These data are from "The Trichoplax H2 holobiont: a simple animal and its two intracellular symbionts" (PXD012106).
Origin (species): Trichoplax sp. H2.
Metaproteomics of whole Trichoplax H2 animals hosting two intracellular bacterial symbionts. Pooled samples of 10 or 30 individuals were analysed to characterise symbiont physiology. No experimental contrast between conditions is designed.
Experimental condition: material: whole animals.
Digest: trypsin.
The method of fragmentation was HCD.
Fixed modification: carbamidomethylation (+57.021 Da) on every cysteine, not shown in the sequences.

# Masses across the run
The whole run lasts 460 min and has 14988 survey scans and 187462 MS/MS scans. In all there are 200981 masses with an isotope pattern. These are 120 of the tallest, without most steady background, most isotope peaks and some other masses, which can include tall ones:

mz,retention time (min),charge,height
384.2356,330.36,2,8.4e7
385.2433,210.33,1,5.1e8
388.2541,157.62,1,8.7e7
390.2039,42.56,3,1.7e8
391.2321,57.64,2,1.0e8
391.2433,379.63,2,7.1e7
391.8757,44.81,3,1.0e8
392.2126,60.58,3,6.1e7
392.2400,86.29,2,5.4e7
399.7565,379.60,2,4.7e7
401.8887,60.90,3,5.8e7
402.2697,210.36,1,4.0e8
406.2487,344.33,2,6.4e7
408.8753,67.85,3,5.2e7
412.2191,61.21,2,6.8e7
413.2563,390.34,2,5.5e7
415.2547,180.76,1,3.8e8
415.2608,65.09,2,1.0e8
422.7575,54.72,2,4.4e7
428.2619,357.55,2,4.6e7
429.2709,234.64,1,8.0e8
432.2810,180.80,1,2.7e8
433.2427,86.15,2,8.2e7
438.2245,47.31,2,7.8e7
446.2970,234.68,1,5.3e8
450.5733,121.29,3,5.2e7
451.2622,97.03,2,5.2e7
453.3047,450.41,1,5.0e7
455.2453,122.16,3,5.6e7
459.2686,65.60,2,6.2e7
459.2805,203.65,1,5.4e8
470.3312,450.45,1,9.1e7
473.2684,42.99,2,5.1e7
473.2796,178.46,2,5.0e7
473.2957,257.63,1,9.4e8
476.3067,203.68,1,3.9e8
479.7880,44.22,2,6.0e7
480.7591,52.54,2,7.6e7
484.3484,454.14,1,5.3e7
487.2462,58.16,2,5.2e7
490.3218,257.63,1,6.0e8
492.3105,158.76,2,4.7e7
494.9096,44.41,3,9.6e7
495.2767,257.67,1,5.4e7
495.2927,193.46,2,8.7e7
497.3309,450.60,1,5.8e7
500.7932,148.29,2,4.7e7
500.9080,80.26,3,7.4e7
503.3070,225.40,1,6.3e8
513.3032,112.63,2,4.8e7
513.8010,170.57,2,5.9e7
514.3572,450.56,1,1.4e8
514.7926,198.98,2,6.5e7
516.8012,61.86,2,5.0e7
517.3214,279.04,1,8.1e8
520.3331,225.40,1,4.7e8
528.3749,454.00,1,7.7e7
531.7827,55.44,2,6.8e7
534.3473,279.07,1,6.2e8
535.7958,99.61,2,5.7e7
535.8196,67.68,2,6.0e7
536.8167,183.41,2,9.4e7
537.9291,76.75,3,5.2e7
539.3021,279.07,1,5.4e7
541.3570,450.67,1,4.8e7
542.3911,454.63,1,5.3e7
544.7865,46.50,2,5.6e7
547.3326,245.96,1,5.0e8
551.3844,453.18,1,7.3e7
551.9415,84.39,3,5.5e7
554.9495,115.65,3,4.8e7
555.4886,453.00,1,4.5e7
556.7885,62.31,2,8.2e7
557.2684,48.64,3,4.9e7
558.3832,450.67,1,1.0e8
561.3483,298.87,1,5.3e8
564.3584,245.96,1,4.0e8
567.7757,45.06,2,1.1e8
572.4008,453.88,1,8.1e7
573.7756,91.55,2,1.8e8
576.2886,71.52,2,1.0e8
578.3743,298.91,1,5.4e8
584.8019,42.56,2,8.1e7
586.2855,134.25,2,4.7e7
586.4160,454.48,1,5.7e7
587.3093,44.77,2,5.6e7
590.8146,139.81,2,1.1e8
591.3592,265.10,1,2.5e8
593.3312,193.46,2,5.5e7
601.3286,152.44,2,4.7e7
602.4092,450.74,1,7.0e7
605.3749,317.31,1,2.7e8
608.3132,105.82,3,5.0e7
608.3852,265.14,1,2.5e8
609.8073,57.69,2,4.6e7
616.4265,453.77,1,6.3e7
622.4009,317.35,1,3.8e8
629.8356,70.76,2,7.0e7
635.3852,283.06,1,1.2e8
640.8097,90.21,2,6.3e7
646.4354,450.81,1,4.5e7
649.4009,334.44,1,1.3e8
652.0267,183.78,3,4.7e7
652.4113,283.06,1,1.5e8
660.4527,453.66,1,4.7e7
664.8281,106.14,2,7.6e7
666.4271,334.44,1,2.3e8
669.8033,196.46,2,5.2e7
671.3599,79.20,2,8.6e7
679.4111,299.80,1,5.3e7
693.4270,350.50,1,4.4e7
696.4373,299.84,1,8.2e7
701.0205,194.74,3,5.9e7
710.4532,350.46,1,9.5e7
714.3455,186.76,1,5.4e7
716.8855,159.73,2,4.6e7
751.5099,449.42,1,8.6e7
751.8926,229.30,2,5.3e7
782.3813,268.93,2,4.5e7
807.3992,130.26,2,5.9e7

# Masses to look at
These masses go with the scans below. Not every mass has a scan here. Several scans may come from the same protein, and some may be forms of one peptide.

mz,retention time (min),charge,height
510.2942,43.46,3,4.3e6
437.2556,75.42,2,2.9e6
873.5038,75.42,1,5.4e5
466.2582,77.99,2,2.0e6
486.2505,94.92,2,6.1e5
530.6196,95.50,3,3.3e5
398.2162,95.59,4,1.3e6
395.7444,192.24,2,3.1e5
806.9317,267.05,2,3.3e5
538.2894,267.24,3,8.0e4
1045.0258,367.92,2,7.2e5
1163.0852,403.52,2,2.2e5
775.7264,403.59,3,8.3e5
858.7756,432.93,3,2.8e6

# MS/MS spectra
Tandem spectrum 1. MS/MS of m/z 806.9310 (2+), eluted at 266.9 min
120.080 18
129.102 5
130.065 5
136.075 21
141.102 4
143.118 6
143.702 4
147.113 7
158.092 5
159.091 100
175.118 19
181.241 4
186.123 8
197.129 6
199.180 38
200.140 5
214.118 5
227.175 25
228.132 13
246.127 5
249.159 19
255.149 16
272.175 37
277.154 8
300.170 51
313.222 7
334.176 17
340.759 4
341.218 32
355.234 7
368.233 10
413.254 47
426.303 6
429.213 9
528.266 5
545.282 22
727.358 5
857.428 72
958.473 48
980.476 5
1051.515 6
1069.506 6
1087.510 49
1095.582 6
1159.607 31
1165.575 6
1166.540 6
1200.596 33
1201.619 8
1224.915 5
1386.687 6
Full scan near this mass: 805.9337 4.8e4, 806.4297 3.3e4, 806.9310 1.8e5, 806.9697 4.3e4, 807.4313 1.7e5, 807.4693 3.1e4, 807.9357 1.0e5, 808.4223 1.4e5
Sequences that fit: {"ILWLETPTNPCLR": 0.99}
From: cystathionine gamma-lyase (TRIADDRAFT_64137, B3S3V3, Trichoplax adhaerens)
Annotated peaks:
158.092: y1-NH3
159.091: immonium W
175.118: y1
199.180: a2
227.175: b2
272.175: int(LW-CO)
300.170: int(LW)
413.254: b3
429.213: y7++
528.266: y4-NH3
545.282: y4
857.428: y7
958.473: y8
1069.506: y9-H2O
1087.510: y9
1200.596: y10
1386.687: y11

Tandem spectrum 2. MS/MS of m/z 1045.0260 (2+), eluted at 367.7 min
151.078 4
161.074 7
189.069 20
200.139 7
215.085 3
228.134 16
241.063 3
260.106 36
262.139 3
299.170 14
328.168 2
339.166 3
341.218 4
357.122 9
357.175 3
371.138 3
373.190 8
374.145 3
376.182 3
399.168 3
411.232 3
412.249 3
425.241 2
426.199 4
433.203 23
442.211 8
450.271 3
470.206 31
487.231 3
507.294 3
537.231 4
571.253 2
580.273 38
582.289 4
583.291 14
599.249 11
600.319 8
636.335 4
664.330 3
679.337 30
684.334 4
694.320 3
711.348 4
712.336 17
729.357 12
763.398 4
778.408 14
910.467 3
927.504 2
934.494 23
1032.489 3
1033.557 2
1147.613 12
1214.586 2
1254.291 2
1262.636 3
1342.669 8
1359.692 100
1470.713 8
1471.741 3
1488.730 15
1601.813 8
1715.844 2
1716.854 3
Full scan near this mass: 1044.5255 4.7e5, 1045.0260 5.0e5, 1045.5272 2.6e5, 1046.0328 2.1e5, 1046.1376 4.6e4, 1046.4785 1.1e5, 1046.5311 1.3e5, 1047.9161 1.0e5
Sequences that fit: no peptide assigned

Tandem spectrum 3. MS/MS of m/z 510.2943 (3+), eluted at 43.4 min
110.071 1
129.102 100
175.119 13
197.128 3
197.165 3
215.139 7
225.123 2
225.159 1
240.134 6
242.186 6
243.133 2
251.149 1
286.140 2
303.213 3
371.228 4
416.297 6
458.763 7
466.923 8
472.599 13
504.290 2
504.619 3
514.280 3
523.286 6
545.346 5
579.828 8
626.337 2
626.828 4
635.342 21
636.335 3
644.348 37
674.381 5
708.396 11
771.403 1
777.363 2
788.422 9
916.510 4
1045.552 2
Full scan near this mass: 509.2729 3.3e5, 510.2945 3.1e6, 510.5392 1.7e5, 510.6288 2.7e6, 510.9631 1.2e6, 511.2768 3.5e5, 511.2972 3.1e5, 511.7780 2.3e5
Sequences that fit: {"EKLLLEEKEELR": 0.40}
From: RING-type domain-containing protein (TRIADDRAFT_52675, B3RJT9, Trichoplax adhaerens), if the peptide is right
Annotated peaks:
175.119: y1
240.134: b2-H2O
371.228: b3
504.290: p-H2O+++
504.619: p-NH3+++
514.280: y8-H2O++
523.286: y8++
579.828: y9++
674.381: y5
1045.552: y8

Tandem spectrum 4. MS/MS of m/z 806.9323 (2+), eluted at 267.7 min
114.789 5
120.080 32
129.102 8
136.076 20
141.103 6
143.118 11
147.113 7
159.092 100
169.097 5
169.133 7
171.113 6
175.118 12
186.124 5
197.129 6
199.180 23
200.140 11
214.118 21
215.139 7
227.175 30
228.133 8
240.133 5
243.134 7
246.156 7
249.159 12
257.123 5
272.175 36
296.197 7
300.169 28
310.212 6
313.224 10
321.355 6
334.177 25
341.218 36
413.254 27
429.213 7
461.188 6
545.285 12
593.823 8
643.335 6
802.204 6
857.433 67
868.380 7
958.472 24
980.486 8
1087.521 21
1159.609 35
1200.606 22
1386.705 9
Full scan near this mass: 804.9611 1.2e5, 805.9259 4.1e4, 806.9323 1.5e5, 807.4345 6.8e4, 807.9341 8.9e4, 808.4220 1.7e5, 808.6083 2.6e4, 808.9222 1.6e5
The same precursor as scan 1. Shared peaks include that scan's y1, y4, y7, y7++, y8, y9, y10 and y11.
Sequences that fit: {"ILWLETPTNPCLR": 0.99}
From: cystathionine gamma-lyase (TRIADDRAFT_64137, B3S3V3, Trichoplax adhaerens)
Annotated peaks:
159.092: immonium W
175.118: y1
199.180: a2
215.139: int(LE-CO)
227.175: b2
243.134: int(LE)
272.175: int(LW-CO)
300.169: int(LW)
413.254: b3
429.213: y7++
545.285: y4
857.433: y7
958.472: y8
1087.521: y9
1200.606: y10
1386.705: y11

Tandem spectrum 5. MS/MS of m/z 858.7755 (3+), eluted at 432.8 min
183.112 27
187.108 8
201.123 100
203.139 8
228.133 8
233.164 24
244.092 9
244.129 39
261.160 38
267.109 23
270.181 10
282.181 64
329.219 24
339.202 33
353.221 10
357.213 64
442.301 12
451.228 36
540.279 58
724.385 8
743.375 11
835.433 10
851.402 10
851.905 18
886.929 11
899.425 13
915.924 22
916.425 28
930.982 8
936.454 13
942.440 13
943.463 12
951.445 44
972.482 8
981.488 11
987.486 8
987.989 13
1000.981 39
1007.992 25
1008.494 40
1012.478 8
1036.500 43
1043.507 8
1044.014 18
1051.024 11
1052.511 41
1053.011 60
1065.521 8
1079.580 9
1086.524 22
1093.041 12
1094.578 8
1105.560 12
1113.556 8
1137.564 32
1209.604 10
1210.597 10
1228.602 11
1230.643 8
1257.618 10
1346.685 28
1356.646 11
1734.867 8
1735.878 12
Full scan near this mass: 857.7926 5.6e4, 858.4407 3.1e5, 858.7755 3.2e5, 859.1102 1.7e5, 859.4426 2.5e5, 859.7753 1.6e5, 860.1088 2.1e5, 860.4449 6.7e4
Sequences that fit: {"LSVGIEDTADLLHDIEQALHEALA with an M+1 precursor": 0.99}
From: cystathionine gamma-lyase (TRIADDRAFT_64137, B3S3V3, Trichoplax adhaerens)
Annotated peaks:
183.112: b2-H2O
201.123: b2
203.139: y2
244.129: int(SVG)
270.181: int(VGI)
282.181: b3-H2O
329.219: a4
339.202: b4-H2O
357.213: b4
451.228: int(ALHE)
540.279: y5
724.385: y7
835.433: y8-NH3
981.488: y9
987.989: y18++
1043.507: y19-H2O++
1044.014: y19-NH3++
1052.511: y19++
1053.011: y19++ 13C
1094.578: y10
1137.564: y21++
1209.604: y11
1346.685: y12

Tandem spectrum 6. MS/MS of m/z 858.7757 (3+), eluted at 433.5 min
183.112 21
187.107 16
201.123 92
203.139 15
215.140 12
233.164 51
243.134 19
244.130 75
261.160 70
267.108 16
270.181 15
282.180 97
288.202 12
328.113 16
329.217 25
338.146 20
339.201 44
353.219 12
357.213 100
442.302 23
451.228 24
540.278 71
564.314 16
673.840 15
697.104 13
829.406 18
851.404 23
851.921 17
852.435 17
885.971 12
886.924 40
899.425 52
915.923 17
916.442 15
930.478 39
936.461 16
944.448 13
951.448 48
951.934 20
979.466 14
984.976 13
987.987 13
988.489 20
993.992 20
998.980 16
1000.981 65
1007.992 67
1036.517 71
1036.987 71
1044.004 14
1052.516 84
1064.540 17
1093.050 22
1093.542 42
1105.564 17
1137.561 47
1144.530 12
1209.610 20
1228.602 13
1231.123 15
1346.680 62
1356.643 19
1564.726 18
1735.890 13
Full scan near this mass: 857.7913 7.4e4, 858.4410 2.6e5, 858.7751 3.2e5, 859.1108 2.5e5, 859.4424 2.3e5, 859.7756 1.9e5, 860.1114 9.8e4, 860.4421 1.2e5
Sequences that fit: {"LSVGIEDTADLLHDIEQALHEALA with an M+1 precursor": 0.90}
From: cystathionine gamma-lyase (TRIADDRAFT_64137, B3S3V3, Trichoplax adhaerens)
Annotated peaks:
183.112: b2-H2O
201.123: b2
203.139: y2
244.130: int(SVG)
270.181: int(VGI)
282.180: b3-H2O
329.217: a4
338.146: int(HEA)
339.201: b4-H2O
357.213: b4
451.228: int(ALHE)
540.278: y5
673.840: y12++
852.435: p-H2O+++
930.478: y17++
979.466: y18-NH3++
987.987: y18++
988.489: y18++ 13C
1044.004: y19-NH3++
1052.516: y19++
1137.561: y21++
1209.610: y11
1346.680: y12

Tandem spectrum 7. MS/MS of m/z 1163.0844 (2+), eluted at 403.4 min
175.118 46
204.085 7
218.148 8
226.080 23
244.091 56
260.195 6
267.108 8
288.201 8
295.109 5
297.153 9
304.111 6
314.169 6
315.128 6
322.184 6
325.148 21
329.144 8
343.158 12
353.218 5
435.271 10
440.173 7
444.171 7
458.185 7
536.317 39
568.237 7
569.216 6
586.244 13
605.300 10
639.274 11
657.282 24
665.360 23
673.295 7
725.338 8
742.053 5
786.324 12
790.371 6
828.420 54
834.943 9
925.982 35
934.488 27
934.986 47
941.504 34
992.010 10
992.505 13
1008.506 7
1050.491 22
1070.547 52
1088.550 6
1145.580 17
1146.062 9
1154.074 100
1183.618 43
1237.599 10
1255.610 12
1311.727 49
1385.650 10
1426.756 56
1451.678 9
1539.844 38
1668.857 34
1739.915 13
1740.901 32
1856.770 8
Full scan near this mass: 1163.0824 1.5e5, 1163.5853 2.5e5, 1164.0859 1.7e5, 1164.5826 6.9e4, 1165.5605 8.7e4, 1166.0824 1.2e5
Sequences that fit: {"ENVDQAELDKLEIYETFIR": 0.99}
From: cystathionine gamma-lyase (TRIADDRAFT_64137, B3S3V3, Trichoplax adhaerens)
Annotated peaks:
175.118: y1
226.080: b2-H2O
244.091: b2
288.201: y2
314.169: int(AEL)
315.128: int(DQA)
325.148: b3-H2O
329.144: int(NVD)
343.158: b3
435.271: y3
440.173: b4-H2O
444.171: int(DQAE)
458.185: b4
536.317: y4
568.237: b5-H2O
569.216: b5-NH3
586.244: b5
639.274: b6-H2O
657.282: b6
665.360: y5
786.324: b7
828.420: y6
834.943: y13++
925.982: y15-NH3++
934.488: y15++
934.986: y15++ 13C
941.504: y7
992.010: y16++
992.505: y16++ 13C
1070.547: y8
1154.074: p-H2O++
1183.618: y9
1237.599: b11-H2O
1255.610: b11
1311.727: y10
1426.756: y11
1539.844: y12
1739.915: y14

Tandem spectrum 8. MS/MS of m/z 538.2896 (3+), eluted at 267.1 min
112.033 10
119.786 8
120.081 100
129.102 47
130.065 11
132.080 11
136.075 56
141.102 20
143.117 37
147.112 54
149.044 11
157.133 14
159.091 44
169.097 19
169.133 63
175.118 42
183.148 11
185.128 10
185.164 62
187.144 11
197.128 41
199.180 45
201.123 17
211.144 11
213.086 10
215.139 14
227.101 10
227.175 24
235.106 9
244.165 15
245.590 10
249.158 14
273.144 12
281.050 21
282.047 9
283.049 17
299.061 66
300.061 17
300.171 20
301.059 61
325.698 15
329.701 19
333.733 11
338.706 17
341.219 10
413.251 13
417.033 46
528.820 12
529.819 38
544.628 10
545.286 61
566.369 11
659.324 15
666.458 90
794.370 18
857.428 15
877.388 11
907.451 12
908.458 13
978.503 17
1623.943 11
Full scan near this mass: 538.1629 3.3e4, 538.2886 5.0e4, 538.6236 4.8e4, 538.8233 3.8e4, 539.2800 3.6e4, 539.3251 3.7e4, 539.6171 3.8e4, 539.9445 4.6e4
The same neutral mass as scan 1, in a different charge state and at about the same time. The peaks in common include that scan's b2, b3, y1, y4 and y7.
Sequences that fit: {"ILWLETPTNPCLR": 0.99}
From: cystathionine gamma-lyase (TRIADDRAFT_64137, B3S3V3, Trichoplax adhaerens)
Annotated peaks:
159.091: immonium W
175.118: y1
199.180: a2
227.175: b2
273.144: y4++
413.251: b3
545.286: y4
659.324: y5
857.428: y7

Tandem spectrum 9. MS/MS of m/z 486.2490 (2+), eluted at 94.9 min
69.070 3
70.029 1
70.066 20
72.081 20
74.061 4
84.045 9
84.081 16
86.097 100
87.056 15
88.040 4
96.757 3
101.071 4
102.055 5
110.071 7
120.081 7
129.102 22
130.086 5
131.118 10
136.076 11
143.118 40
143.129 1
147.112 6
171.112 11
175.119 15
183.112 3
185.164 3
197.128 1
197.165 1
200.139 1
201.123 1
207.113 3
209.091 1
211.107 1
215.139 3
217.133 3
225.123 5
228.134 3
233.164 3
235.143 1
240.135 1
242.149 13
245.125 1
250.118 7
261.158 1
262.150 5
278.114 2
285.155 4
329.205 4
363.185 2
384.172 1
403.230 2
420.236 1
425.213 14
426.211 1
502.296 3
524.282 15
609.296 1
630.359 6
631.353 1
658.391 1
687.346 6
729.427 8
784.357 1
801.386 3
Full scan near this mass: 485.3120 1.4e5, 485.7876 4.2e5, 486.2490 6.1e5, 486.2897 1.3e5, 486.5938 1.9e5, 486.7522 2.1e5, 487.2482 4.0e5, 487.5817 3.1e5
Sequences that fit: {"GLNYVYSR": 0.99}
From: cystathionine gamma-lyase (TRIADDRAFT_64137, B3S3V3, Trichoplax adhaerens)
Annotated peaks:
72.081: immonium V
86.097: immonium L/I
87.056: immonium N
136.076: immonium Y
143.118: a2
171.112: b2
175.119: y1
200.139: int(LN-CO)
228.134: int(LN)
245.125: y2-NH3
250.118: int(NY-CO)
262.150: y2
278.114: int(NY)
285.155: b3
425.213: y3
524.282: y4
687.346: y5
784.357: y6-NH3
801.386: y6
Probable co-eluting peptide: IQVQVVER (2+, m/z 485.79): b2 242.149, y3 403.230, y4 502.296, y5 630.359, y6 729.427

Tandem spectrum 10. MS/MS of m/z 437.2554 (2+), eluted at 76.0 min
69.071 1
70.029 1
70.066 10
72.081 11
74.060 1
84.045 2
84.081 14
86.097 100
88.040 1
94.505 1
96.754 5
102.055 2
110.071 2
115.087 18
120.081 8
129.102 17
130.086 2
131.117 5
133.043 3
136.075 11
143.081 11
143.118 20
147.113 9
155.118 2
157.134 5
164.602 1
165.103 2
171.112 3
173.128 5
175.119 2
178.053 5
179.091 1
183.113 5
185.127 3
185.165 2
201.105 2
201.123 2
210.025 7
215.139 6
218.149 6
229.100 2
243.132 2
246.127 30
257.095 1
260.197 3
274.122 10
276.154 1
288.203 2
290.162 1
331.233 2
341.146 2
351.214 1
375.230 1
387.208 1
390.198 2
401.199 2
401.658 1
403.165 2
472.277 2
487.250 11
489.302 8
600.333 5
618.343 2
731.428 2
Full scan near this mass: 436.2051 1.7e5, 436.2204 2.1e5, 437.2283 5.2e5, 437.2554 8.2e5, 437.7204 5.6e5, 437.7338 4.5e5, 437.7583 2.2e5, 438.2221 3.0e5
Sequences that fit: {"AALESAIAK": 0.99}
From: cystathionine gamma-lyase (TRIADDRAFT_64137, B3S3V3, Trichoplax adhaerens)
Annotated peaks:
84.045: immonium E-H2O
84.081: immonium K-NH3
86.097: immonium L/I
102.055: immonium E
115.087: a2
129.102: y1-H2O
130.086: y1-NH3
143.081: b2
147.113: y1
157.134: int(AL-CO)
185.127: int(AL)
201.123: y2-NH3
215.139: int(LE-CO)
218.149: y2
243.132: int(LE)
331.233: y3
401.199: int(ALES)
472.277: y5-NH3
489.302: y5
600.333: y6-H2O
618.343: y6
731.428: y7

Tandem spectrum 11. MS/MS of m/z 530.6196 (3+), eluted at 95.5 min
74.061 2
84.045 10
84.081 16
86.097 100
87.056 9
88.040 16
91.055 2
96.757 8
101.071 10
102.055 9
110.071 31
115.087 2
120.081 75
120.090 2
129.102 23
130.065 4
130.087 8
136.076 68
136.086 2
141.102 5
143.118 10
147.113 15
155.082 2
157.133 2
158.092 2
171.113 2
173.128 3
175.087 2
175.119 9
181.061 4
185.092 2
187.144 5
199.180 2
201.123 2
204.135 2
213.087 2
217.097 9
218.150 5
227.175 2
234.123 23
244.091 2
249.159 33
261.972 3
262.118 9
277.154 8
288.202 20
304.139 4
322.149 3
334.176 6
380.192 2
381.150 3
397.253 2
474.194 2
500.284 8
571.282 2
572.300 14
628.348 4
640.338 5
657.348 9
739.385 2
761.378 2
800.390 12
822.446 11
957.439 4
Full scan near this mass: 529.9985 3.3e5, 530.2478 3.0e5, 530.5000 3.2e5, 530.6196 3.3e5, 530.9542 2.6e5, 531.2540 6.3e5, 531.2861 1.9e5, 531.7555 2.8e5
Sequences that fit: {"YLGLPSHPQHELAK": 0.90}
From: cystathionine gamma-lyase (TRIADDRAFT_64137, B3S3V3, Trichoplax adhaerens)
Annotated peaks:
74.061: y1++
84.045: immonium E-H2O
84.081: immonium K-NH3
86.097: immonium L/I
101.071: immonium Q
102.055: immonium E
110.071: immonium H
129.102: y1-H2O
130.087: y1-NH3
136.076: immonium Y
143.118: int(LG-CO)
147.113: y1
171.113: int(LG)
185.092: int(PS)
201.123: y2-NH3
218.150: y2
249.159: a2
277.154: b2
304.139: int(PSH-H2O)
322.149: int(PSH)
334.176: b3
380.192: int(HEL)
572.300: y10++
657.348: y12++
822.446: y7

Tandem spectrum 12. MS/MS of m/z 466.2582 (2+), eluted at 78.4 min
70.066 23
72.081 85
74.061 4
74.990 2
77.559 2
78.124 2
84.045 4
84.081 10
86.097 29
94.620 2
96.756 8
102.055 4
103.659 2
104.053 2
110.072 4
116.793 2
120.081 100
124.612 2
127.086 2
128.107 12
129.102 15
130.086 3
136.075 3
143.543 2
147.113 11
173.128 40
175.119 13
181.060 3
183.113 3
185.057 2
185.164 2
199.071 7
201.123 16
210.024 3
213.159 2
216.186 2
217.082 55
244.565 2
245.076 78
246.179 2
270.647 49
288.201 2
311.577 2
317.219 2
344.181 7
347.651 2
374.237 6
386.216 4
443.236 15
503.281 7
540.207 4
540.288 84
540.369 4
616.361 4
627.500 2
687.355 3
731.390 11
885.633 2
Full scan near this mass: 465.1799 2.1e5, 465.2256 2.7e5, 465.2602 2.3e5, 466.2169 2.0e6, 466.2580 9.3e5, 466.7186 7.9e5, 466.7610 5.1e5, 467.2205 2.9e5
Sequences that fit: {"VTDLEGAVK": 0.99}
From: cystathionine gamma-lyase (TRIADDRAFT_64137, B3S3V3, Trichoplax adhaerens)
Annotated peaks:
72.081: immonium V
74.061: immonium T
84.045: immonium E-H2O
84.081: immonium K-NH3
86.097: immonium L/I
102.055: immonium E
129.102: y1-H2O
130.086: y1-NH3
147.113: y1
173.128: a2
183.113: b2-H2O
201.123: b2
246.179: y2
317.219: y3
374.237: y4
503.281: y5
616.361: y6
731.390: y7
Probable co-eluting peptide: DEFPGPNR (2+, m/z 466.22): y1 175.119, b2 245.076, y3 386.216, y4 443.236, y5 540.288, y6 687.355

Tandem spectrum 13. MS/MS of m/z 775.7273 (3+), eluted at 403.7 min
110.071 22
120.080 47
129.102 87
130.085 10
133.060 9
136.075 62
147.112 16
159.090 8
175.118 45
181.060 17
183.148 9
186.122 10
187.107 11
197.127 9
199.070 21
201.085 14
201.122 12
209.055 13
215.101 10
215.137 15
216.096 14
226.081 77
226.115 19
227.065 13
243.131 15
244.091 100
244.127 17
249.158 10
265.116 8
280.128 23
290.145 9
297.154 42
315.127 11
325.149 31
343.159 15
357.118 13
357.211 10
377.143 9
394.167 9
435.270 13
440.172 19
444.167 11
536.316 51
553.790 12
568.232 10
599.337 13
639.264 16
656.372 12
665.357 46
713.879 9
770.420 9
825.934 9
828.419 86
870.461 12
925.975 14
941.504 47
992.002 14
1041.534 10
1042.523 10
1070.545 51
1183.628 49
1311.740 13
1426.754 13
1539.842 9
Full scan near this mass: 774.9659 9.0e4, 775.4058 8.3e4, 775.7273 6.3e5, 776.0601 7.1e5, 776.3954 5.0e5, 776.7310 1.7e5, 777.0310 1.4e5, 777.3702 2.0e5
The same neutral mass as scan 7, in a different charge state and at about the same time. The peaks in common include scan 7's y5, y6, y7, y8, y9, y11, y12 and y16++.
Sequences that fit: {"ENVDQAELDKLEIYETFIR": 0.99}
From: cystathionine gamma-lyase (TRIADDRAFT_64137, B3S3V3, Trichoplax adhaerens)
Annotated peaks:
120.080: immonium F
136.075: immonium Y
175.118: y1
187.107: int(VD-CO)
201.085: int(AE)
215.101: int(VD)
215.137: int(EL-CO)
216.096: a2
226.081: b2-H2O
227.065: b2-NH3
243.131: int(EL)
244.091: b2
244.127: int(DK)
315.127: int(DQA)
325.149: b3-H2O
343.159: b3
357.211: int(LDK)
435.270: y3
440.172: b4-H2O
444.167: int(DQAE)
536.316: y4
568.232: b5-H2O
639.264: b6-H2O
665.357: y5
713.879: y11++
770.420: y12++
825.934: y13-H2O++
828.419: y6
870.461: y14++
925.975: y15-NH3++
941.504: y7
992.002: y16++
1041.534: y17++
1070.545: y8
1183.628: y9
1426.754: y11
1539.842: y12

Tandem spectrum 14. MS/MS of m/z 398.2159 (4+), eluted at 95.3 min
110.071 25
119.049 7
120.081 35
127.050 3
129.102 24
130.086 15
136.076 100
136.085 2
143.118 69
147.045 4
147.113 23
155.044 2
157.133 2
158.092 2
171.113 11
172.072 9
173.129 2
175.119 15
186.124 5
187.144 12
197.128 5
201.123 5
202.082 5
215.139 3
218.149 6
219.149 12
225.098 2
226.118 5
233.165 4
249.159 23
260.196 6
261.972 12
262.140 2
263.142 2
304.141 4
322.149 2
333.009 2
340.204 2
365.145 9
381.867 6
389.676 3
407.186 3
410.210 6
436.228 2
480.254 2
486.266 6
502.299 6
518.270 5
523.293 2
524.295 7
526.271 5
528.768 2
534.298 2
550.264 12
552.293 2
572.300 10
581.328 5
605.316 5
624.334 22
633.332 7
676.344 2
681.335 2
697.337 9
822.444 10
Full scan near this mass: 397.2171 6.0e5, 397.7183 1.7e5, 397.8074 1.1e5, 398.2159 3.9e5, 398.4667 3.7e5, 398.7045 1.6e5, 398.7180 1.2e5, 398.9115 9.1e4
Same neutral mass as scan 11, in a different charge state and at about the same time. Shared peaks include that scan's y1, y2, y7 and y10++.
Sequences that fit: {"YLGLPSHPQHELAK": 0.90}
From: cystathionine gamma-lyase (TRIADDRAFT_64137, B3S3V3, Trichoplax adhaerens)
Annotated peaks:
110.071: immonium H
129.102: y1-H2O
130.086: y1-NH3
136.076: immonium Y
147.113: y1
201.123: y2-NH3
218.149: y2
249.159: a2
304.141: int(PSH-H2O)
322.149: int(PSH)
381.867: y10+++
480.254: y8++
572.300: y10++
676.344: int(PQHELA)
822.444: y7

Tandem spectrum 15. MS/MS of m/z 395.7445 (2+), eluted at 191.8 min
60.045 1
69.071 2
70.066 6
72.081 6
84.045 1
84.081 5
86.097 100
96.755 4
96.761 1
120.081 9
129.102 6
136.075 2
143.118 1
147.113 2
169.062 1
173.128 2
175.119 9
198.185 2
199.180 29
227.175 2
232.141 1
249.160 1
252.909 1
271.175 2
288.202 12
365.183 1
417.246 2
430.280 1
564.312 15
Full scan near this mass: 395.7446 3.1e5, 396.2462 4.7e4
Sequences that fit: none found

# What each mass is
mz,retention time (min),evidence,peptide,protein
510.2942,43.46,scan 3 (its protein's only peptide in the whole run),EKLLLEEKEELR (only a guess),"RING-type domain-containing protein (B3RJT9), if the peptide is right (rests on one peptide)"
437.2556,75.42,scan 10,AALESAIAK,cystathionine gamma-lyase (B3S3V3)
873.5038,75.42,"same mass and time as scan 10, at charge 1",AALESAIAK,cystathionine gamma-lyase (B3S3V3)
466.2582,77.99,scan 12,VTDLEGAVK,cystathionine gamma-lyase (B3S3V3)
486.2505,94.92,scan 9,GLNYVYSR,cystathionine gamma-lyase (B3S3V3)
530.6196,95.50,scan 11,YLGLPSHPQHELAK,cystathionine gamma-lyase (B3S3V3)
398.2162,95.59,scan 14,YLGLPSHPQHELAK,cystathionine gamma-lyase (B3S3V3)
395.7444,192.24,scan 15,unknown,-
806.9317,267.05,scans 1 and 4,ILWLETPTNPCLR,cystathionine gamma-lyase (B3S3V3)
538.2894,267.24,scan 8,ILWLETPTNPCLR,cystathionine gamma-lyase (B3S3V3)
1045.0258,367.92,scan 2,unknown,-
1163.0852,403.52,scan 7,ENVDQAELDKLEIYETFIR,cystathionine gamma-lyase (B3S3V3)
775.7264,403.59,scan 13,ENVDQAELDKLEIYETFIR,cystathionine gamma-lyase (B3S3V3)
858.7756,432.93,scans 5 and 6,LSVGIEDTADLLHDIEQALHEALA with an M+1 precursor,cystathionine gamma-lyase (B3S3V3)

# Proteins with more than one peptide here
- Scans 1, 4, 5, 6, 7, 8, 9, 10, 11, 12, 13 and 14: 7 peptides of cystathionine gamma-lyase (TRIADDRAFT_64137, B3S3V3, Trichoplax adhaerens). These scans cover residues 50-57, 64-72, 148-169, 286-299 and 352-394 of its 394 residues.